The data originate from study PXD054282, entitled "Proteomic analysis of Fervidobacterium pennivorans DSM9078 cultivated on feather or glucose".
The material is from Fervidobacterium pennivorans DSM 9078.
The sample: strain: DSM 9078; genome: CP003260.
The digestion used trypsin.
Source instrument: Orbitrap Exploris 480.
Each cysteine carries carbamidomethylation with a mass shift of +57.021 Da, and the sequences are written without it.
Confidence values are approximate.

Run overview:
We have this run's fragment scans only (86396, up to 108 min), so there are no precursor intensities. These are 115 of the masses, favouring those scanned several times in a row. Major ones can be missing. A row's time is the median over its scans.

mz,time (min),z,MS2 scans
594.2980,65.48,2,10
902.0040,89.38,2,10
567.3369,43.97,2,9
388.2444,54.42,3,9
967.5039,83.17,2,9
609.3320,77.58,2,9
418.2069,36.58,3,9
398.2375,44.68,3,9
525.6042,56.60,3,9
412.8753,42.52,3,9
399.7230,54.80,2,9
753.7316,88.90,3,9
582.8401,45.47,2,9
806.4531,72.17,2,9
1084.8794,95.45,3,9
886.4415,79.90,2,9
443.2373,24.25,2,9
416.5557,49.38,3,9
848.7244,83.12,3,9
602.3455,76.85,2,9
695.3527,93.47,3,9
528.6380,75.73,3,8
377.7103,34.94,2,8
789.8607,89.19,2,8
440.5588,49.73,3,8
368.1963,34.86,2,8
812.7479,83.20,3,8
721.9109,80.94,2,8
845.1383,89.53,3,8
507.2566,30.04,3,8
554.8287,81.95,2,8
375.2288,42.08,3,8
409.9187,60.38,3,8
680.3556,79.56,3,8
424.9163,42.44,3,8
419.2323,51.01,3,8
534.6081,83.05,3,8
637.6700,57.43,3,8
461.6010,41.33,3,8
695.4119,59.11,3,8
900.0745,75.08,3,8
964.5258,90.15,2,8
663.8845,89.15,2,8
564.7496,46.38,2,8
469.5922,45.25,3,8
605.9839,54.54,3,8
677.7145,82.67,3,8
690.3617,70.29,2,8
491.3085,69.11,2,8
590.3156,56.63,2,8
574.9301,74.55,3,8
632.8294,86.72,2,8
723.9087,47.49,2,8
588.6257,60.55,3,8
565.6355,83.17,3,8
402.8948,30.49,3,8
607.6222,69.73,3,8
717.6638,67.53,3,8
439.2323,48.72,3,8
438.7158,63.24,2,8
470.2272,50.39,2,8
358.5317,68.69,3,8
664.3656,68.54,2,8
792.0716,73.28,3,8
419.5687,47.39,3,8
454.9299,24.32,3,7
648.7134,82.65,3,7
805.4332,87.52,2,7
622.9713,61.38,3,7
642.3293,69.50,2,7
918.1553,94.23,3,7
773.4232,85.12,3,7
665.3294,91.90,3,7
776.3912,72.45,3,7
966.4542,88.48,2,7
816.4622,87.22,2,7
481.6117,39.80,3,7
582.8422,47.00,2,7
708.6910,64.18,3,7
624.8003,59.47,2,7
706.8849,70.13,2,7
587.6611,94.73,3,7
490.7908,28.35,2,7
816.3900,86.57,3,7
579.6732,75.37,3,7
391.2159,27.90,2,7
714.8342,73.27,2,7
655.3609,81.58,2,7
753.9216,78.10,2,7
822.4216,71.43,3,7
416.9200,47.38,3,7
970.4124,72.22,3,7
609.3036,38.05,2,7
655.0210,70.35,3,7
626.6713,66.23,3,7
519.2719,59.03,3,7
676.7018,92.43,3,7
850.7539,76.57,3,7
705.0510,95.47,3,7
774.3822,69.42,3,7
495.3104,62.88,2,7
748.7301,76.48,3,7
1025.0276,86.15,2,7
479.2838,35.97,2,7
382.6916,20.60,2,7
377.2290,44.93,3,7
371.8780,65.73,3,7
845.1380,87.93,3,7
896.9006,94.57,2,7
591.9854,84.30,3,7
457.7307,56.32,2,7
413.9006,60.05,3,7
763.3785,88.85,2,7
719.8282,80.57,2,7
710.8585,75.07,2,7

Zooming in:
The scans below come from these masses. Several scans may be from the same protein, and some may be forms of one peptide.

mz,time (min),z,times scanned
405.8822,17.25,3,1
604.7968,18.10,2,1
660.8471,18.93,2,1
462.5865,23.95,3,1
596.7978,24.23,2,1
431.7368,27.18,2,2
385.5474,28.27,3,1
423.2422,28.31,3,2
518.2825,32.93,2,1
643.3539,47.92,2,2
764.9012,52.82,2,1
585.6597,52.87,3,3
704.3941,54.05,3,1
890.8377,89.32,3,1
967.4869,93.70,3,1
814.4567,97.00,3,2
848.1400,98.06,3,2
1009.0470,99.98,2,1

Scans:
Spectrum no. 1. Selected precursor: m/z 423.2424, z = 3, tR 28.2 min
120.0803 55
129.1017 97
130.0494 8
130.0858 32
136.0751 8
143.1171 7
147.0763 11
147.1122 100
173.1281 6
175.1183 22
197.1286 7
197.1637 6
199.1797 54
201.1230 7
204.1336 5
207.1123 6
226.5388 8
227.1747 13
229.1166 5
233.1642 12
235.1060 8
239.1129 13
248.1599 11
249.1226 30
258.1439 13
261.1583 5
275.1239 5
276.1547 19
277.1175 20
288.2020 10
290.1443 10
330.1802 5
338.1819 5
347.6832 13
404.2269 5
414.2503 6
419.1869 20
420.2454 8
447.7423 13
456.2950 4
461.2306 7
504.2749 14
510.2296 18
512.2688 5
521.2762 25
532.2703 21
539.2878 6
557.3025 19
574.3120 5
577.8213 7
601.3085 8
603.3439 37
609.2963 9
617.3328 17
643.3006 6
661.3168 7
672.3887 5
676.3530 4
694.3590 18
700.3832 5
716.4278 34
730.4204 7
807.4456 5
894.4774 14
Candidate: ILFSIHHTATK [high]
From: Diguanylate cyclase (GGDEF) domain-containing protein (Ferpe_1152, H9UCK9)
Annotated peaks: 147.1122 y1; 248.1599 y2; 420.2454 y4; 557.3025 y5; 694.3590 y6; 347.6832 y6++; 807.4456 y7; 404.2269 y7++; 894.4774 y8; 447.7423 y8++; 521.2762 y9++; 577.8213 y10++; 227.1747 b2; 129.1017 y1-H2O; 130.0858 y1-NH3; 539.2878 y5-H2O; 676.3530 y6-H2O; 512.2688 y9-H2O++; 199.1797 a2; 173.1281 int SI-CO; 201.1230 int SI; 207.1123 int FS-CO; 233.1642 int LF-CO; 235.1060 int FS; 261.1583 int LF; 275.1239 int HH; 338.1819 int SIH; 120.0803 immonium F
Probably co-isolated: THGVDVEIEDR, charge 3, m/z 423.87; its peaks: 175.1183 y1; 239.1129 b2; 290.1443 y2; 419.1869 y3; 510.2296 b5; 532.2703 y4; 609.2963 b6; 661.3168 y5

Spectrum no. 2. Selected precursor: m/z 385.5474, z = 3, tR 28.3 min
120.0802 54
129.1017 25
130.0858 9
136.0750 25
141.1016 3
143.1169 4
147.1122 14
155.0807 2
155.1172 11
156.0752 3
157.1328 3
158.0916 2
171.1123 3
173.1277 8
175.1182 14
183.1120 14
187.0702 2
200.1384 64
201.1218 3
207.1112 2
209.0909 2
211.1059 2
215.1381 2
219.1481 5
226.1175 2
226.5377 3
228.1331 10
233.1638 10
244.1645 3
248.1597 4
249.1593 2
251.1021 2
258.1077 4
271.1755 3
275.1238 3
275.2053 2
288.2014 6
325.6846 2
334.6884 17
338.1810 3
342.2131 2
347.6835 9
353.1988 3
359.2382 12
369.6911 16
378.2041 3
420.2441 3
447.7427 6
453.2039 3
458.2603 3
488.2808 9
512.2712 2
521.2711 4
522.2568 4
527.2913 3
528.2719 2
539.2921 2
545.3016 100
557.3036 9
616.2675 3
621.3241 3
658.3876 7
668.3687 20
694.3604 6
Compared with scan 1, the neutral mass is about 113.09 Da lighter. The peaks in common include scan 1's y1, y2, y4, y5, y6, y6++, y8++ and y9++.
Candidate: LFSIHHTATK [fairly high]
From: Diguanylate cyclase (GGDEF) domain-containing protein (Ferpe_1152, H9UCK9)
Annotated peaks: 147.1122 y1; 248.1597 y2; 420.2441 y4; 557.3036 y5; 694.3604 y6; 347.6835 y6++; 447.7427 y8++; 521.2711 y9++; 129.1017 y1-H2O; 130.0858 y1-NH3; 539.2921 y5-H2O; 512.2712 y9-H2O++; 233.1638 a2; 338.1810 int SIH; 120.0802 immonium F

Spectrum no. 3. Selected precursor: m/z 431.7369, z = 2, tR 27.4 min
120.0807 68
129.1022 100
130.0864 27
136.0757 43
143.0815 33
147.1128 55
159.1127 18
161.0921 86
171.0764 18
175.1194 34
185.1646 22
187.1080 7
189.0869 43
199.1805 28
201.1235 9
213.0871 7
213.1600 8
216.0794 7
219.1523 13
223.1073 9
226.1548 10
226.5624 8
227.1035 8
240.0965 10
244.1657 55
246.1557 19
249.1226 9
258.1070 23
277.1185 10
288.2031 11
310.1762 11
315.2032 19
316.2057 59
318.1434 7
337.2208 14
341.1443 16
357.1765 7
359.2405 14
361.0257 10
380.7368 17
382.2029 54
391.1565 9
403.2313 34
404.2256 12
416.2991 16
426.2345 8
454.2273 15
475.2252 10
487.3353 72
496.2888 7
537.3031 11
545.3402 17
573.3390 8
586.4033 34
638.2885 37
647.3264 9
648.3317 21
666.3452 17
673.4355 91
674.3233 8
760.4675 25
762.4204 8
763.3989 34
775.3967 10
Candidate: VPENLYK [medium]
From: Diguanylate cyclase (GGDEF) domain-containing protein (Ferpe_1152, H9UCK9), if the peptide is right
Annotated peaks: 147.1128 y1; 310.1762 y2; 537.3031 y4; 666.3452 y5; 763.3989 y6; 382.2029 y6++; 129.1022 y1-H2O; 130.0864 y1-NH3; 648.3317 y5-H2O; 136.0757 immonium Y

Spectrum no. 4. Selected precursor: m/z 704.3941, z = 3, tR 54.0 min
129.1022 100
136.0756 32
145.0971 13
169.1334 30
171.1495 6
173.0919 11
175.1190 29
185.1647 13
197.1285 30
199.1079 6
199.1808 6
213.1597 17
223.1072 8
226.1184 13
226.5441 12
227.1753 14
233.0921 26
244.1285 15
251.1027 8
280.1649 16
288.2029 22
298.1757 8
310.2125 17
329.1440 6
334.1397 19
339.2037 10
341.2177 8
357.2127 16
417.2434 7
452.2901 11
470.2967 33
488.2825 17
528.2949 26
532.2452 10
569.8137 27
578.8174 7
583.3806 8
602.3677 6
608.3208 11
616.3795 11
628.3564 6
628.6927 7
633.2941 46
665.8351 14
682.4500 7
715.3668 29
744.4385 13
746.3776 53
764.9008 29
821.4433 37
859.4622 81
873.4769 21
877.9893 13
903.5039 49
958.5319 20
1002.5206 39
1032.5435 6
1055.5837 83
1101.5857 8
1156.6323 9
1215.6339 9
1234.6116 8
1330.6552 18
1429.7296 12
Candidate: LDKILVVDNVEEQKAELR [high]
From: Diguanylate cyclase (GGDEF) domain-containing protein (Ferpe_1152, H9UCK9)
Annotated peaks: 175.1190 y1; 288.2029 y2; 417.2434 y3; 488.2825 y4; 616.3795 y5; 744.4385 y6; 873.4769 y7; 1002.5206 y8; 1101.5857 y9; 1215.6339 y10; 608.3208 y10++; 1330.6552 y11; 665.8351 y11++; 1429.7296 y12; 715.3668 y12++; 764.9008 y13++; 821.4433 y14++; 877.9893 y15++; 628.3564 y16+++; 357.2127 b3; 470.2967 b4; 583.3806 b5; 682.4500 b6; 339.2037 b3-H2O; 452.2901 b4-H2O; 329.1440 int VDN; 628.6927 y16+++ iso1

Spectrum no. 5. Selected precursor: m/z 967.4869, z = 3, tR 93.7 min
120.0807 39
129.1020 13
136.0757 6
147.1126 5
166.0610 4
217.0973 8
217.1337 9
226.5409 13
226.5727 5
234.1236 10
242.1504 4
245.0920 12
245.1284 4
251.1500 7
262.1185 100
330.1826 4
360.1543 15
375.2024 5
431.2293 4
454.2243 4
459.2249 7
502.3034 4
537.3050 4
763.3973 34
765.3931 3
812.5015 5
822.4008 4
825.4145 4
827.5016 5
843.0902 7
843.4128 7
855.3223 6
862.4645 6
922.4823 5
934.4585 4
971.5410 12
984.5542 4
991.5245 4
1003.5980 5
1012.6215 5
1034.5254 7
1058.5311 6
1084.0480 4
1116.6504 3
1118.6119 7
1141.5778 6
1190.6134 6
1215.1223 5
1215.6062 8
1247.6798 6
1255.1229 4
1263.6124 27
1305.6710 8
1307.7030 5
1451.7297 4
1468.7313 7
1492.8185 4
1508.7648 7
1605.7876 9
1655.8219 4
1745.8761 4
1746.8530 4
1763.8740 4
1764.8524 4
Candidate: FNIPFDVSLYVHYDAEKVPENLYK [high]
From: Diguanylate cyclase (GGDEF) domain-containing protein (Ferpe_1152, H9UCK9)
Annotated peaks: 147.1126 y1; 537.3050 y4; 763.3973 y6; 862.4645 y7; 1305.6710 y11; 1468.7313 y12; 1605.7876 y13; 934.4585 y15++; 1034.5254 y17++; 1084.0480 y18++; 1141.5778 y19++; 1215.1223 y20++; 1263.6124 y21++; 262.1185 b2; 375.2024 b3; 129.1020 y1-H2O; 1255.1229 y21-NH3++; 245.0920 b2-NH3; 1764.8524 b15-NH3; 234.1236 a2; 217.1337 int PF-CO; 245.1284 int PF; 360.1543 int PFD; 459.2249 int PFDV; 120.0807 immonium F; 136.0757 immonium Y

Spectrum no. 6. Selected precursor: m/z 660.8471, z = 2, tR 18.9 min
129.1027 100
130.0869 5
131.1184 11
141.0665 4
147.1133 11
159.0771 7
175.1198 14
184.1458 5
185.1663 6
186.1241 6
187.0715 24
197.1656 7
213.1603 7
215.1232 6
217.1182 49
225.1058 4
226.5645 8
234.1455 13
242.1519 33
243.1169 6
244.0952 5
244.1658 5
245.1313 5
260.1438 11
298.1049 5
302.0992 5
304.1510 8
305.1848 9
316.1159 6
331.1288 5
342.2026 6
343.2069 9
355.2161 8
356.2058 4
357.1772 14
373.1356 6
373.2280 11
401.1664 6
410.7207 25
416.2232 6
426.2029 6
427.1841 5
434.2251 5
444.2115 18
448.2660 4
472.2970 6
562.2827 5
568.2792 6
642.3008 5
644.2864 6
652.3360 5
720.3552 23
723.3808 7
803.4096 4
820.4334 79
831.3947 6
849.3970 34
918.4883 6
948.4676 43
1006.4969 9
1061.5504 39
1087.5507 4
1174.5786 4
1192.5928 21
Candidate: KMIVEGTQEASK [high]
From: Diguanylate cyclase (GGDEF) domain-containing protein (Ferpe_1152, H9UCK9)
Annotated peaks: 147.1133 y1; 234.1455 y2; 305.1848 y3; 434.2251 y4; 562.2827 y5; 720.3552 y7; 849.3970 y8; 948.4676 y9; 1061.5504 y10; 1192.5928 y11; 260.1438 b2; 373.2280 b3; 472.2970 b4; 1087.5507 b10; 1174.5786 b11; 129.1027 y1-H2O; 130.0869 y1-NH3; 217.1182 y2-NH3; 831.3947 y8-H2O; 243.1169 b2-NH3; 355.2161 b3-H2O; 356.2058 b3-NH3; 652.3360 precursor-NH3++; 342.2026 int IVE

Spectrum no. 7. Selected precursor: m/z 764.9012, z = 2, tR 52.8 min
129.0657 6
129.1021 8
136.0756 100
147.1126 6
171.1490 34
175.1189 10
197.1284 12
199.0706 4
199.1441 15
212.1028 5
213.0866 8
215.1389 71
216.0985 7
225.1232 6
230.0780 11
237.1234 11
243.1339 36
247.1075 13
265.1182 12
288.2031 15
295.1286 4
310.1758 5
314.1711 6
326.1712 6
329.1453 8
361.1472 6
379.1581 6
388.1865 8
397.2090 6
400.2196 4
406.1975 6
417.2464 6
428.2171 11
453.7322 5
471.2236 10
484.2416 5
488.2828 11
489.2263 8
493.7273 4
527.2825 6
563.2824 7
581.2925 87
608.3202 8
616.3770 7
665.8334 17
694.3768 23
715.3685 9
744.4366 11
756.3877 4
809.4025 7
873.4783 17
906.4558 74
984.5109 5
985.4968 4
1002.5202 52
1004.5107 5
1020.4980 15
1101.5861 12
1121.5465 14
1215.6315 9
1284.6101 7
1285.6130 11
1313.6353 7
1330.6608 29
Against scan 4, this peptide measures about 582.37 Da lighter. Recurring here: that scan's y7, y8, y9, y10, y10++, y11, y11++ and y12++.
Candidate: VVDNVEEQKAELR [high]
From: Diguanylate cyclase (GGDEF) domain-containing protein (Ferpe_1152, H9UCK9)
Annotated peaks: 175.1189 y1; 288.2031 y2; 417.2464 y3; 488.2828 y4; 616.3770 y5; 744.4366 y6; 873.4783 y7; 1002.5202 y8; 1101.5861 y9; 1215.6315 y10; 608.3202 y10++; 1330.6608 y11; 665.8334 y11++; 715.3685 y12++; 199.1441 b2; 314.1711 b3; 428.2171 b4; 527.2825 b5; 400.2196 y3-NH3; 984.5109 y8-H2O; 985.4968 y8-NH3; 1313.6353 y11-NH3; 171.1490 a2; 756.3877 precursor-NH3++; 329.1453 int VDN

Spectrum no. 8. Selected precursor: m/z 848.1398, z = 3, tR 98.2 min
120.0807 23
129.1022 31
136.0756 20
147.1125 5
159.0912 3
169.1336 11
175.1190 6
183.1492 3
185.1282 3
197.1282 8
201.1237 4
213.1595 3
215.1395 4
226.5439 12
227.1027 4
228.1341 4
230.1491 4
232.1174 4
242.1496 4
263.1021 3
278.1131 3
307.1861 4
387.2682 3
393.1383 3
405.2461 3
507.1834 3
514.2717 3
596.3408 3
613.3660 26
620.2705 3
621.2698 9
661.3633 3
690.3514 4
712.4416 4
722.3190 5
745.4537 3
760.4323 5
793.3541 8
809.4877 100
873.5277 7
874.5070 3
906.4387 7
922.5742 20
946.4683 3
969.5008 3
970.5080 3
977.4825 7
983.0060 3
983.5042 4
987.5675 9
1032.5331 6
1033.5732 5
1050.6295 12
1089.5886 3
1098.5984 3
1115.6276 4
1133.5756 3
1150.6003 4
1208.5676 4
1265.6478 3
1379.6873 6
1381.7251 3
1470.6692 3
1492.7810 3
Candidate: TKLGNFVLNYNDLQLPVPEIVR [high]
From: Diguanylate cyclase (GGDEF) domain-containing protein (Ferpe_1152, H9UCK9)
Annotated peaks: 175.1190 y1; 387.2682 y3; 613.3660 y5; 307.1861 y5++; 712.4416 y6; 809.4877 y7; 405.2461 y7++; 922.5742 y8; 1050.6295 y9; 230.1491 b2; 661.3633 b6; 760.4323 b7; 873.5277 b8; 987.5675 b9; 1379.6873 b12; 690.3514 b12++; 1492.7810 b13; 596.3408 y5-NH3; 169.1336 int PV-CO; 197.1282 int PV; 213.1595 int VL; 227.1027 int PE; 228.1341 int LN; 242.1496 int LQ; 278.1131 int NY; 393.1383 int YND; 507.1834 int NYND; 120.0807 immonium F; 136.0756 immonium Y

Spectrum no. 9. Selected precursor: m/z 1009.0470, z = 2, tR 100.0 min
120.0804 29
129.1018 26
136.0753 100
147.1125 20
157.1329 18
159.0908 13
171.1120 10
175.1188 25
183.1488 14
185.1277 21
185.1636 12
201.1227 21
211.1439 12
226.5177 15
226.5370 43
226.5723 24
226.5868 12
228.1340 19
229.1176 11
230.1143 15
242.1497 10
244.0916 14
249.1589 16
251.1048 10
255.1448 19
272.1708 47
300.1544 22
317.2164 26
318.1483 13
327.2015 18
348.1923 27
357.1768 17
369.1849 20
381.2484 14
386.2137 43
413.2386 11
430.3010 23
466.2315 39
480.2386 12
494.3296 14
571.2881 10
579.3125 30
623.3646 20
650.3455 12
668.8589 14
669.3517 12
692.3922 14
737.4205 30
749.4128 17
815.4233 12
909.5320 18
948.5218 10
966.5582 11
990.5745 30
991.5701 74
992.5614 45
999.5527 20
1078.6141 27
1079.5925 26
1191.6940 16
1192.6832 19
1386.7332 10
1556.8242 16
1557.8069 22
Candidate: IAYLDSYISYILNEIVK [fairly high]
From: Diguanylate cyclase (GGDEF) domain-containing protein (Ferpe_1152, H9UCK9)
Annotated peaks: 147.1125 y1; 991.5701 y8; 1078.6141 y9; 1191.6940 y10; 1556.8242 y13; 185.1277 b2; 348.1923 b3; 129.1018 y1-H2O; 157.1329 a2; 357.1768 int LNE; 136.0753 immonium Y

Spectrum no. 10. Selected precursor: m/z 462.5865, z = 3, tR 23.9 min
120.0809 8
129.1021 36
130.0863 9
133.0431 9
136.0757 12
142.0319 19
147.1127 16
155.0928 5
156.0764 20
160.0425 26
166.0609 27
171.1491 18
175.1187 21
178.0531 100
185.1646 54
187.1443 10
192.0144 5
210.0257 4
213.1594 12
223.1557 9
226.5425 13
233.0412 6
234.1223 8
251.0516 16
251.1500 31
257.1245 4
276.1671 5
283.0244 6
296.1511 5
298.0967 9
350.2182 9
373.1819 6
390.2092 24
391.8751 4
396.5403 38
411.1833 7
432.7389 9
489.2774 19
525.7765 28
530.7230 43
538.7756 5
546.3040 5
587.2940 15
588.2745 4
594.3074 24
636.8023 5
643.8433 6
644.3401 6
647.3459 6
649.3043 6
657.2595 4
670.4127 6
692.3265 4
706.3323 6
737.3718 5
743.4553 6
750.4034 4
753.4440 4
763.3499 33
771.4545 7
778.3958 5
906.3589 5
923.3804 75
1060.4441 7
Candidate: VVHWKEFERR [fairly high]
From: Diguanylate cyclase (GGDEF) domain-containing protein (Ferpe_1152, H9UCK9)
Annotated peaks: 175.1187 y1; 432.7389 y6++; 525.7765 y7++; 594.3074 y8++; 396.5403 y8+++; 643.8433 y9++; 390.2092 b6++; 171.1491 a2; 120.0809 immonium F; 644.3401 y9++ iso1
Probably co-isolated: LVIHCGGCVNTR, charge 3, m/z 462.56; its peaks: 213.1594 b2; 276.1671 y2; 489.2774 y4; 649.3043 y5; 706.3323 y6; 737.3718 b7; 763.3499 y7; 923.3804 y8; 1060.4441 y9

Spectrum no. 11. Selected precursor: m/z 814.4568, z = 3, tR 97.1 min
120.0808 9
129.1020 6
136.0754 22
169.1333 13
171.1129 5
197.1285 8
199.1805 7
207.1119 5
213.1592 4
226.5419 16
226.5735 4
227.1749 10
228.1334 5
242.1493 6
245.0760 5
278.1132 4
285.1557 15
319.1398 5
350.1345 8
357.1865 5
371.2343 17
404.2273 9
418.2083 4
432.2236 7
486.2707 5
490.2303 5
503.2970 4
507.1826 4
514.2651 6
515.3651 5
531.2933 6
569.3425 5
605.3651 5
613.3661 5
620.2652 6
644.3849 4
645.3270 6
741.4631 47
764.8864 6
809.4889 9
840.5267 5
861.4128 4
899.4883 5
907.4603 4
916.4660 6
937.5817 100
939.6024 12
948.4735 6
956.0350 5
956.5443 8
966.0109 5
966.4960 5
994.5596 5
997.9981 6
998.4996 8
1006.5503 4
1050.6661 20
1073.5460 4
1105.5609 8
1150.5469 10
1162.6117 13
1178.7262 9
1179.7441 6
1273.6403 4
Candidate: LGNFVLNYNDLQLPVPEIVRK [high]
From: Diguanylate cyclase (GGDEF) domain-containing protein (Ferpe_1152, H9UCK9)
Annotated peaks: 515.3651 y4; 741.4631 y6; 371.2343 y6++; 840.5267 y7; 937.5817 y8; 1050.6661 y9; 1178.7262 y10; 899.4883 y15++; 956.0350 y16++; 171.1129 b2; 285.1557 b3; 432.2236 b4; 531.2933 b5; 1150.5469 b10; 129.1020 y1-H2O; 514.2651 b5-NH3; 404.2273 a4; 503.2970 a5; 169.1333 int PV-CO; 197.1285 int PV; 213.1592 int VL; 228.1334 int LN; 242.1493 int LQ; 278.1132 int NY; 319.1398 int GNF; 418.2083 int GNFV; 507.1826 int NYND; 120.0808 immonium F; 136.0754 immonium Y; 956.5443 y16++ iso1

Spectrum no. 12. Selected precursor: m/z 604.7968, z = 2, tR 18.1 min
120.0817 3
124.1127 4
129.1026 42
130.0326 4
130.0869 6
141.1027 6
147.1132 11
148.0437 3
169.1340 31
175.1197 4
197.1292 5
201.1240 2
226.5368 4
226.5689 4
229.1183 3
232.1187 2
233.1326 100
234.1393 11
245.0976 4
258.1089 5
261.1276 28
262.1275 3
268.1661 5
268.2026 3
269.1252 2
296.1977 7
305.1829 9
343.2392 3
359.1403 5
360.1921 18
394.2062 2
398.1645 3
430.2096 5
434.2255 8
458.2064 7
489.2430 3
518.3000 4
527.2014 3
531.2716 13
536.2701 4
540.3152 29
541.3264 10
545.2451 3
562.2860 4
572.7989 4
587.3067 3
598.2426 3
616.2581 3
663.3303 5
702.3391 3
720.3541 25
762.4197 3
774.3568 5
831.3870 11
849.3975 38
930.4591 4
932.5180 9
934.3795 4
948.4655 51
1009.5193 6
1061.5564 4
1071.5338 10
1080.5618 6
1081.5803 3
Against scan 6, the neutral mass is about 112.10 Da lighter. Shared peaks include scan 6's y1, y3, y4, y5, y7, y8, y9 and y10. Shifted by that mass: scan 6's b3 to 261.1276 (b2 here), b4 to 360.1921 (b3 here).
Candidate: M(ox)IVEGTQEASK [high]
From: Diguanylate cyclase (GGDEF) domain-containing protein (Ferpe_1152, H9UCK9)
Annotated peaks: 147.1132 y1; 305.1829 y3; 434.2255 y4; 562.2860 y5; 663.3303 y6; 720.3541 y7; 849.3975 y8; 948.4655 y9; 1061.5564 y10; 261.1276 b2; 360.1921 b3; 489.2430 b4; 129.1026 y1-H2O; 130.0869 y1-NH3; 702.3391 y7-H2O; 831.3870 y8-H2O; 930.4591 y9-H2O; 197.1292 b2-CH4SO; 296.1977 b3-CH4SO; 233.1326 a2; 572.7989 precursor-CH4SO++; 201.1240 int VE-CO; 229.1183 int VE; 258.1089 int QE

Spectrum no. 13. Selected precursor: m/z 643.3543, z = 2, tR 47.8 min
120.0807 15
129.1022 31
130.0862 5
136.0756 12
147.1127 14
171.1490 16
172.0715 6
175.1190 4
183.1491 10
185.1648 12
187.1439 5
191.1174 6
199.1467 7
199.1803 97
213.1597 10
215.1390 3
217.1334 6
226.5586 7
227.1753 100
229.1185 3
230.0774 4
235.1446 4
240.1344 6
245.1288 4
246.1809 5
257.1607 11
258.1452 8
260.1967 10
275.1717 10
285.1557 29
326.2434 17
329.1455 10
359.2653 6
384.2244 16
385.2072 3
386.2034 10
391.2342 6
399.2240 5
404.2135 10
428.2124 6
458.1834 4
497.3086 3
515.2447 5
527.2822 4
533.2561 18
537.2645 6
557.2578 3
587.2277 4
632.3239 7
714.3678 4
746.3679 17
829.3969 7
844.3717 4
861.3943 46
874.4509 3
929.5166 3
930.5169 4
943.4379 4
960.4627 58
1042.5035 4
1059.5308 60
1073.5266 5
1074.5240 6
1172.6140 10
Candidate: ILVVDNVEEQK [high]
From: Diguanylate cyclase (GGDEF) domain-containing protein (Ferpe_1152, H9UCK9)
Annotated peaks: 147.1127 y1; 275.1717 y2; 404.2135 y3; 533.2561 y4; 632.3239 y5; 746.3679 y6; 861.3943 y7; 960.4627 y8; 1059.5308 y9; 1172.6140 y10; 227.1753 b2; 326.2434 b3; 129.1022 y1-H2O; 130.0862 y1-NH3; 257.1607 y2-H2O; 258.1452 y2-NH3; 386.2034 y3-H2O; 515.2447 y4-H2O; 844.3717 y7-NH3; 943.4379 y8-NH3; 1042.5035 y9-NH3; 199.1803 a2; 185.1648 int LV-CO; 213.1597 int LV; 229.1185 int VE; 230.0774 int DN; 329.1455 int VDN; 428.2124 int VVDN

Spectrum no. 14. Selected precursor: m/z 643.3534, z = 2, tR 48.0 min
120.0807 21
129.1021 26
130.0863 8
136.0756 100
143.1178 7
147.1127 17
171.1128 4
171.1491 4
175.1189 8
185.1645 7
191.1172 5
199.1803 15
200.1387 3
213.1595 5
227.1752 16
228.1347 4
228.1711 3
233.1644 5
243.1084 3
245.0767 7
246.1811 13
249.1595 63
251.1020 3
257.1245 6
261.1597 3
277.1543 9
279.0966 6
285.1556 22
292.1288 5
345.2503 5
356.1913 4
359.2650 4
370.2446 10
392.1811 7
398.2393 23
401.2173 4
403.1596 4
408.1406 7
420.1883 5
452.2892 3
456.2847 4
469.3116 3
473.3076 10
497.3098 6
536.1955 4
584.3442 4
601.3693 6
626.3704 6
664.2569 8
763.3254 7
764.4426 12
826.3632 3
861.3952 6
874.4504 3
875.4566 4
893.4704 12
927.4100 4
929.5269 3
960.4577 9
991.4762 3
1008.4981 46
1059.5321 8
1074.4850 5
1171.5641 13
Same precursor as scan 13 and at about the same time. Shared peaks include scan 13's b2, y1, y7, y8 and y9.
Candidate: ILVVDNVEEQK [fairly high]
From: Diguanylate cyclase (GGDEF) domain-containing protein (Ferpe_1152, H9UCK9)
Annotated peaks: 147.1127 y1; 861.3952 y7; 960.4577 y8; 1059.5321 y9; 227.1752 b2; 129.1021 y1-H2O; 130.0863 y1-NH3; 199.1803 a2
Probably co-isolated: LYDEYQQVVK, charge 2, m/z 642.83; its peaks: 246.1811 y2; 277.1543 b2; 345.2503 y3; 392.1811 b3; 473.3076 y4; 601.3693 y5; 893.4704 y7; 1008.4981 y8; 1171.5641 y9

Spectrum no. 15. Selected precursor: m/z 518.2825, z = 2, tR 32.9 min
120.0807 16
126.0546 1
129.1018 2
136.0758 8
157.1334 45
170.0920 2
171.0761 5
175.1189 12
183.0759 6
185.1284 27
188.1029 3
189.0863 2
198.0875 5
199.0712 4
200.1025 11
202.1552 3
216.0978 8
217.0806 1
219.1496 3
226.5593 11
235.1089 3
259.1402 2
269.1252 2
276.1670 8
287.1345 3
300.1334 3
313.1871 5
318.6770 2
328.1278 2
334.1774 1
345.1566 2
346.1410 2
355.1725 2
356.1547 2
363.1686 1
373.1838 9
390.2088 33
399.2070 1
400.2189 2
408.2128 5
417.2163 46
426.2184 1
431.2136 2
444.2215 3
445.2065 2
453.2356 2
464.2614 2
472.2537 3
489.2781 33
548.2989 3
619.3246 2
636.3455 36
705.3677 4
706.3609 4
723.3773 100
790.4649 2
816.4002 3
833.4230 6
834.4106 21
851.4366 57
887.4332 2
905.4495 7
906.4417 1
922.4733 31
Candidate: LAQSFVNTR [high]
From: Diguanylate cyclase (GGDEF) domain-containing protein (Ferpe_1152, H9UCK9)
Annotated peaks: 175.1189 y1; 276.1670 y2; 390.2088 y3; 489.2781 y4; 636.3455 y5; 318.6770 y5++; 723.3773 y6; 851.4366 y7; 426.2184 y7++; 922.4733 y8; 185.1284 b2; 313.1871 b3; 400.2189 b4; 259.1402 y2-NH3; 373.1838 y3-NH3; 472.2537 y4-NH3; 619.3246 y5-NH3; 705.3677 y6-H2O; 833.4230 y7-H2O; 834.4106 y7-NH3; 417.2163 y7-H2O++; 905.4495 y8-NH3; 157.1334 a2; 188.1029 int QS-CO; 198.0875 int QS-H2O; 200.1025 int AQ; 216.0978 int QS; 235.1089 int SF; 269.1252 int AQS-H2O; 287.1345 int AQS; 334.1774 int SFV; 345.1566 int QSF-H2O; 363.1686 int QSF; 120.0807 immonium F

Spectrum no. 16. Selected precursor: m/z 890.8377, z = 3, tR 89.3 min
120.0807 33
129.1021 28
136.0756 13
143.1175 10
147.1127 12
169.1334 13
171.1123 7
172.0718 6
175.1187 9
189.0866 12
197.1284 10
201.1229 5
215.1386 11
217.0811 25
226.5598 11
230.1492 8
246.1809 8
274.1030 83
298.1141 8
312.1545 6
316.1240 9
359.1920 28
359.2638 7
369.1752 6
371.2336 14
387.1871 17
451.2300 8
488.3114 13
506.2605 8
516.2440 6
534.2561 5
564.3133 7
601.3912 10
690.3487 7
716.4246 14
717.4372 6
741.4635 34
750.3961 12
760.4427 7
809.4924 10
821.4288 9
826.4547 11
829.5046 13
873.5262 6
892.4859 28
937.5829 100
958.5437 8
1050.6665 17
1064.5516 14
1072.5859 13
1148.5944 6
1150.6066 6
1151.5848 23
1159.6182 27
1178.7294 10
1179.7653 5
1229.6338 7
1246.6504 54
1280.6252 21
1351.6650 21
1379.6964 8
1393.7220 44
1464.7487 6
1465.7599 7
Compared with scan 8, this peptide measures about 128.09 Da heavier. Recurring here: that scan's b2, b7, b8, b12 and b12++. Moved by the same mass, divided by the ion's charge: scan 8's y5 to 741.4635 (y6 here), y5++ to 371.2336 (y6++ here), y7 to 937.5829 (y8 here), y8 to 1050.6665 (y9 here), y9 to 1178.7294 (y10 here).
Candidate: TKLGNFVLNYNDLQLPVPEIVRK [fairly high]
From: Diguanylate cyclase (GGDEF) domain-containing protein (Ferpe_1152, H9UCK9)
Annotated peaks: 147.1127 y1; 741.4635 y6; 371.2336 y6++; 937.5829 y8; 1050.6665 y9; 1178.7294 y10; 230.1492 b2; 760.4427 b7; 873.5262 b8; 1150.6066 b10; 1379.6964 b12; 690.3487 b12++; 129.1021 y1-H2O; 1246.6504 b11-H2O; 120.0807 immonium F; 136.0756 immonium Y
Probably co-isolated: SEGLFSSNEIDIELVK, charge 2, m/z 890.45; its peaks: 217.0811 b2; 246.1809 y2; 274.1030 b3; 359.2638 y3; 387.1871 b4; 488.3114 y4; 534.2561 b5; 601.3912 y5; 829.5046 y7; 958.5437 y8; 1072.5859 y9; 1159.6182 y10; 1393.7220 y12

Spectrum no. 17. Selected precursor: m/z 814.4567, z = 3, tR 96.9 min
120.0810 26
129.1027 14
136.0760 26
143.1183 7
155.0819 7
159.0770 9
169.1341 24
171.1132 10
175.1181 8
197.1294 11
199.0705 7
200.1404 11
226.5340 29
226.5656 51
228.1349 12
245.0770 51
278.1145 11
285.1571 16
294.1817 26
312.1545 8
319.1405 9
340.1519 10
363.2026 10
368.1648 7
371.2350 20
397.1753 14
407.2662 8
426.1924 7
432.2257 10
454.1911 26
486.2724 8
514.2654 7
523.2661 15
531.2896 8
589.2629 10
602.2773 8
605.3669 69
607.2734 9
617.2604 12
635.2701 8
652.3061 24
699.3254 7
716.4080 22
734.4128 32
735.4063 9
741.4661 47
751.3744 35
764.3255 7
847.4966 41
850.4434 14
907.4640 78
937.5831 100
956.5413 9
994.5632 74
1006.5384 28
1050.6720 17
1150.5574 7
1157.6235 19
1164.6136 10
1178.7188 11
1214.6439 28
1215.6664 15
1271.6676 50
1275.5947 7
Same precursor as scan 11 and at about the same time. Shared peaks include scan 11's b4, b5, b10, y6, y6++, y8, y9 and y10.
Candidate: LGNFVLNYNDLQLPVPEIVRK [fairly high]
From: Diguanylate cyclase (GGDEF) domain-containing protein (Ferpe_1152, H9UCK9)
Annotated peaks: 741.4661 y6; 371.2350 y6++; 937.5831 y8; 1050.6720 y9; 1178.7188 y10; 171.1132 b2; 285.1571 b3; 432.2257 b4; 531.2896 b5; 1150.5574 b10; 129.1027 y1-H2O; 514.2654 b5-NH3; 143.1183 a2; 294.1817 int PVP; 319.1405 int GNF; 407.2662 int LPVP; 120.0810 immonium F; 136.0760 immonium Y

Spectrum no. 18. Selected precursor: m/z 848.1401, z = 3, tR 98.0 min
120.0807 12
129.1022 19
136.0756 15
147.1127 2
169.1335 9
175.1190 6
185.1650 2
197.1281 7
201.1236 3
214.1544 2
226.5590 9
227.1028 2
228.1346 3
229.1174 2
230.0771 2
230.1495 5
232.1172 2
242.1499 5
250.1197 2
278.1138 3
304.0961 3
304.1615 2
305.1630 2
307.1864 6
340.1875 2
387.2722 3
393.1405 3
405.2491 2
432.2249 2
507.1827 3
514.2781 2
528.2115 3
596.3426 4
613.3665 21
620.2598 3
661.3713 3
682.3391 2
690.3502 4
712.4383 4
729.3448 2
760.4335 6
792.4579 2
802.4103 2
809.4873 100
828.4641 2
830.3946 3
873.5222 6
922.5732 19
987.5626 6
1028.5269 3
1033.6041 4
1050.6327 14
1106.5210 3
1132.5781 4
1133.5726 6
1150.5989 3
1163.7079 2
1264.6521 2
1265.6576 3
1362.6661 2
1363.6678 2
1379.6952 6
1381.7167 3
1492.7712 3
The same precursor as scan 8 and at about the same time. Recurring here: that scan's y3, y5, y5++, y6, y7, y7++, y8 and y9.
Candidate: TKLGNFVLNYNDLQLPVPEIVR [high]
From: Diguanylate cyclase (GGDEF) domain-containing protein (Ferpe_1152, H9UCK9)
Annotated peaks: 175.1190 y1; 387.2722 y3; 613.3665 y5; 307.1864 y5++; 712.4383 y6; 809.4873 y7; 405.2491 y7++; 922.5732 y8; 1050.6327 y9; 1163.7079 y10; 230.1495 b2; 661.3713 b6; 760.4335 b7; 873.5222 b8; 987.5626 b9; 1264.6521 b11; 1379.6952 b12; 690.3502 b12++; 1492.7712 b13; 596.3426 y5-NH3; 792.4579 y7-NH3; 1033.6041 y9-NH3; 1362.6661 b12-NH3; 802.4103 b14-NH3++; 169.1335 int PV-CO; 197.1281 int PV; 201.1236 int DL-CO; 214.1544 int LQ-CO; 227.1028 int PE; 228.1346 int LN; 229.1174 int DL; 230.0771 int ND; 242.1499 int LQ; 250.1197 int NY-CO; 278.1138 int NY; 340.1875 int PEI; 393.1405 int YND; 432.2249 int LGNF; 507.1827 int NYND; 120.0807 immonium F; 136.0756 immonium Y; 1265.6576 b11 iso1; 1363.6678 b12-NH3 iso1

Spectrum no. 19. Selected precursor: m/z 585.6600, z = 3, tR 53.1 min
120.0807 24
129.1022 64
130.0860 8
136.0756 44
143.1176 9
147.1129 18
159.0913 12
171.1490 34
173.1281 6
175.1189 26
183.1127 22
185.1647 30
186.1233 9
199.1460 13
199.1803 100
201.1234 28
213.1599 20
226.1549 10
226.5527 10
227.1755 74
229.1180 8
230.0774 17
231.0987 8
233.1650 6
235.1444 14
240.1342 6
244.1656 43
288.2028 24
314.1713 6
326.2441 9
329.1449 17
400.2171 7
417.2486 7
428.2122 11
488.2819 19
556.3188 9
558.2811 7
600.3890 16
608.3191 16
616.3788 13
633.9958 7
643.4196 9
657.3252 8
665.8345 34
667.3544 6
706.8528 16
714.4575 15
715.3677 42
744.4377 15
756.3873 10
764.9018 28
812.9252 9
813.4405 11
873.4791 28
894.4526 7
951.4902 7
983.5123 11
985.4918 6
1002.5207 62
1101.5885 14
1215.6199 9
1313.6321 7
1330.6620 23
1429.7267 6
Relative to scan 7, this peptide measures about 226.17 Da heavier. Shared peaks include that scan's y6, y7, y8, y9, y10++, y11, y11++ and y12++.
Candidate: ILVVDNVEEQKAELR [high]
From: Diguanylate cyclase (GGDEF) domain-containing protein (Ferpe_1152, H9UCK9)
Annotated peaks: 175.1189 y1; 288.2028 y2; 417.2486 y3; 488.2819 y4; 616.3788 y5; 744.4377 y6; 873.4791 y7; 1002.5207 y8; 1101.5885 y9; 608.3191 y10++; 1330.6620 y11; 665.8345 y11++; 1429.7267 y12; 715.3677 y12++; 764.9018 y13++; 227.1755 b2; 326.2441 b3; 400.2171 y3-NH3; 985.4918 y8-NH3; 1313.6321 y11-NH3; 657.3252 y11-NH3++; 706.8528 y12-NH3++; 756.3873 y13-NH3++; 812.9252 y14-NH3++; 199.1803 a2; 171.1490 int VV-CO; 185.1647 int LV-CO; 199.1460 int VV; 201.1234 int VE-CO; 213.1599 int LV; 229.1180 int VE; 230.0774 int DN; 314.1713 int VVD; 329.1449 int VDN; 428.2122 int VVDN

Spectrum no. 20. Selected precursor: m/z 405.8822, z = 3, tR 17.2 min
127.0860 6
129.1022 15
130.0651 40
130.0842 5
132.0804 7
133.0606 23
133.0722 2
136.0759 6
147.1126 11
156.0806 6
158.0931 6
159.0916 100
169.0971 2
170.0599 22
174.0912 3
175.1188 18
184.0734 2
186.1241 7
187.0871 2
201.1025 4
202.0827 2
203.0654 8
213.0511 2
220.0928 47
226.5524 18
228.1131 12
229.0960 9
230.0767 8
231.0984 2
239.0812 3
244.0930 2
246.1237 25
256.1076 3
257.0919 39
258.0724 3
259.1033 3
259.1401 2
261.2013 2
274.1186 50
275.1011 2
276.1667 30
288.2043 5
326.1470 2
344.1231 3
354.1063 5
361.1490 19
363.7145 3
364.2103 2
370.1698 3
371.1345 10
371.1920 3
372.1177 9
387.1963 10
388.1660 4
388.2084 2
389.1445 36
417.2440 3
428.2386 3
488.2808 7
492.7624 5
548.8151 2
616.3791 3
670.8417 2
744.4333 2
Compared with scan 7, this peptide measures about 313.16 Da lighter. Recurring here: that scan's y1, y2, y3, y4, y5 and y6.
Candidate: NVEEQKAELR [fairly high]
From: Diguanylate cyclase (GGDEF) domain-containing protein (Ferpe_1152, H9UCK9)
Annotated peaks: 175.1188 y1; 288.2043 y2; 417.2440 y3; 488.2808 y4; 616.3791 y5; 744.4333 y6; 158.0931 y1-NH3; 363.7145 y6-H2O++; 364.2103 y6-NH3++; 428.2386 y7-H2O++; 492.7624 y8-H2O++; 186.1241 a2

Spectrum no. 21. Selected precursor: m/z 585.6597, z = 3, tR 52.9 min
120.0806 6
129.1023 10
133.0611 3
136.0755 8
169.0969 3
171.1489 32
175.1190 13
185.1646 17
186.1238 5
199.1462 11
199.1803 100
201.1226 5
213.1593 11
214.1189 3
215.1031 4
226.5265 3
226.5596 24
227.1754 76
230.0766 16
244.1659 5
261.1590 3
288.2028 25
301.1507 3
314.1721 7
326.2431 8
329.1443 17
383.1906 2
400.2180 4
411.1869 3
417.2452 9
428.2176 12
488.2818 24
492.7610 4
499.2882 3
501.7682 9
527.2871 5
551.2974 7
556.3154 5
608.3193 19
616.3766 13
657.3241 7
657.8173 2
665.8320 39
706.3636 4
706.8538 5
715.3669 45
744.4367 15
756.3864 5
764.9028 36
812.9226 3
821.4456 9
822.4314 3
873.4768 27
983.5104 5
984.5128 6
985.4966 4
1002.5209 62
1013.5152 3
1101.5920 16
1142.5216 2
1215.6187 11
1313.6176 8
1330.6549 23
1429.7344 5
The same precursor as scan 19 and at about the same time. The peaks in common include scan 19's y8, y9, y10++, y11, y11++, y12, y12++ and y13++.
Candidate: ILVVDNVEEQKAELR [high]
From: Diguanylate cyclase (GGDEF) domain-containing protein (Ferpe_1152, H9UCK9)
Annotated peaks: 175.1190 y1; 288.2028 y2; 417.2452 y3; 488.2818 y4; 616.3766 y5; 744.4367 y6; 873.4768 y7; 1002.5209 y8; 501.7682 y8++; 1101.5920 y9; 551.2974 y9++; 608.3193 y10++; 1330.6549 y11; 665.8320 y11++; 1429.7344 y12; 715.3669 y12++; 764.9028 y13++; 821.4456 y14++; 227.1754 b2; 326.2431 b3; 400.2180 y3-NH3; 984.5128 y8-H2O; 985.4966 y8-NH3; 492.7610 y8-H2O++; 657.3241 y11-NH3++; 706.3636 y12-H2O++; 706.8538 y12-NH3++; 756.3864 y13-NH3++; 812.9226 y14-NH3++; 199.1803 a2; 185.1646 int LV-CO; 186.1238 int NV-CO; 213.1593 int LV; 214.1189 int NV; 215.1031 int VD; 230.0766 int DN; 314.1721 int VVD; 329.1443 int VDN

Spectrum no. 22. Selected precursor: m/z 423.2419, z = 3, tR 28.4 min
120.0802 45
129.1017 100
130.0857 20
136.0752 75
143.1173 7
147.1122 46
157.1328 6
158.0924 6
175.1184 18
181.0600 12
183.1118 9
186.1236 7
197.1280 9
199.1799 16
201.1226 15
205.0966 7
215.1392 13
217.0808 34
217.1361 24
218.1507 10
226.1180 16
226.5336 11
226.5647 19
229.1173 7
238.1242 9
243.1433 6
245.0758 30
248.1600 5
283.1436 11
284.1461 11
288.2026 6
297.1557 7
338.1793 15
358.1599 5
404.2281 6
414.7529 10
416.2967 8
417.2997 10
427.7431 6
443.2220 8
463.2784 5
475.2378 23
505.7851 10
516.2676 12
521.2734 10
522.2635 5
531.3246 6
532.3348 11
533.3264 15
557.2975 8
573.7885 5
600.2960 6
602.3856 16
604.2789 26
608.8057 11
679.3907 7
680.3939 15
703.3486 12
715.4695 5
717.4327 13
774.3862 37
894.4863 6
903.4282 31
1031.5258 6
The same precursor as scan 1 and at about the same time. The peaks in common include that scan's y1, y2, y5, y7++, y8 and y9++.
Candidate: ILFSIHHTATK [high]
From: Diguanylate cyclase (GGDEF) domain-containing protein (Ferpe_1152, H9UCK9)
Annotated peaks: 147.1122 y1; 248.1600 y2; 557.2975 y5; 404.2281 y7++; 894.4863 y8; 521.2734 y9++; 129.1017 y1-H2O; 130.0857 y1-NH3; 199.1799 a2; 120.0802 immonium F

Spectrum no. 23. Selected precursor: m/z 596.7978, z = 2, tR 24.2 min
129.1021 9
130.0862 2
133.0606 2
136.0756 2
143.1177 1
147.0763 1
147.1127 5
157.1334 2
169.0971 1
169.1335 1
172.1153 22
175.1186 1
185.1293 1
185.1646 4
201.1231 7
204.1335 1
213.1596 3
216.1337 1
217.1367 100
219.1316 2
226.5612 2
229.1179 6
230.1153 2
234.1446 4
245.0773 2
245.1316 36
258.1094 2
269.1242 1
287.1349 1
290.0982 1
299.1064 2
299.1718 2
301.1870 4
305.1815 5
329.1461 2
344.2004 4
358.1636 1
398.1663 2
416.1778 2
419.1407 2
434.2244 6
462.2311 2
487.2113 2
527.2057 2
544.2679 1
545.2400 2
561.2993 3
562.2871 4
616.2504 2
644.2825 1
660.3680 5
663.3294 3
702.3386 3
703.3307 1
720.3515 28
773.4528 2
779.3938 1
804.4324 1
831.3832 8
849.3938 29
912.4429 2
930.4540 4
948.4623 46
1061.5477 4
Compared with scan 12, this peptide measures about 16.00 Da lighter. Recurring here: that scan's y3, y4, y5, y6, y7, y8, y9 and y10. Moved by the same mass: scan 12's b2 to 245.1316, b3 to 344.2004.
Candidate: MIVEGTQEASK [high]
From: Diguanylate cyclase (GGDEF) domain-containing protein (Ferpe_1152, H9UCK9)
Annotated peaks: 147.1127 y1; 234.1446 y2; 305.1815 y3; 434.2244 y4; 562.2871 y5; 663.3294 y6; 720.3515 y7; 849.3938 y8; 948.4623 y9; 1061.5477 y10; 245.1316 b2; 344.2004 b3; 129.1021 y1-H2O; 130.0862 y1-NH3; 216.1337 y2-H2O; 544.2679 y5-H2O; 702.3386 y7-H2O; 703.3307 y7-NH3; 831.3832 y8-H2O; 930.4540 y9-H2O; 217.1367 a2; 185.1646 int IV-CO; 201.1231 int VE-CO; 213.1596 int IV; 229.1179 int VE; 230.1153 int TQ; 258.1094 int QE; 269.1242 int GTQ-H2O; 287.1349 int GTQ; 329.1461 int QEA; 416.1778 int EGTQ

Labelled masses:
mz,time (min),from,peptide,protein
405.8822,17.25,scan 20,NVEEQKAELR,Diguanylate cyclase (GGDEF) domain-containing protein (H9UCK9)
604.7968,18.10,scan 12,M(ox)IVEGTQEASK,Diguanylate cyclase (GGDEF) domain-containing protein (H9UCK9)
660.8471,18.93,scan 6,KMIVEGTQEASK,Diguanylate cyclase (GGDEF) domain-containing protein (H9UCK9)
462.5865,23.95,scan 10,VVHWKEFERR,Diguanylate cyclase (GGDEF) domain-containing protein (H9UCK9)
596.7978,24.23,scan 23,MIVEGTQEASK,Diguanylate cyclase (GGDEF) domain-containing protein (H9UCK9)
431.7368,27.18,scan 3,VPENLYK (uncertain),"Diguanylate cyclase (GGDEF) domain-containing protein (H9UCK9), if the peptide is right"
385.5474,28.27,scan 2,LFSIHHTATK,Diguanylate cyclase (GGDEF) domain-containing protein (H9UCK9)
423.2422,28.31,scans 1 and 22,ILFSIHHTATK,Diguanylate cyclase (GGDEF) domain-containing protein (H9UCK9)
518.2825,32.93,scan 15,LAQSFVNTR,Diguanylate cyclase (GGDEF) domain-containing protein (H9UCK9)
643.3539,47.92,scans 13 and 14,ILVVDNVEEQK,Diguanylate cyclase (GGDEF) domain-containing protein (H9UCK9)
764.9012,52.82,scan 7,VVDNVEEQKAELR,Diguanylate cyclase (GGDEF) domain-containing protein (H9UCK9)
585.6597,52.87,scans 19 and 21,ILVVDNVEEQKAELR,Diguanylate cyclase (GGDEF) domain-containing protein (H9UCK9)
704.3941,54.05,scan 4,LDKILVVDNVEEQKAELR,Diguanylate cyclase (GGDEF) domain-containing protein (H9UCK9)
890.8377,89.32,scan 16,TKLGNFVLNYNDLQLPVPEIVRK,Diguanylate cyclase (GGDEF) domain-containing protein (H9UCK9)
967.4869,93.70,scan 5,FNIPFDVSLYVHYDAEKVPENLYK,Diguanylate cyclase (GGDEF) domain-containing protein (H9UCK9)
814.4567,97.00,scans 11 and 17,LGNFVLNYNDLQLPVPEIVRK,Diguanylate cyclase (GGDEF) domain-containing protein (H9UCK9)
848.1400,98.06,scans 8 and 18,TKLGNFVLNYNDLQLPVPEIVR,Diguanylate cyclase (GGDEF) domain-containing protein (H9UCK9)
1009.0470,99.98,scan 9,IAYLDSYISYILNEIVK,Diguanylate cyclase (GGDEF) domain-containing protein (H9UCK9)

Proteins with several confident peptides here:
- Scans 1, 2, 4, 5, 6, 7, 8, 9, 10, 11, 12, 13, 14, 15, 16, 17, 18, 19, 20, 21, 22 and 23: 16 peptides of Diguanylate cyclase (GGDEF) domain-containing protein (Ferpe_1152, H9UCK9). These scans cover residues 305-314, 317-357 and 370-441 of its 773 residues. Scan 3 may belong here too.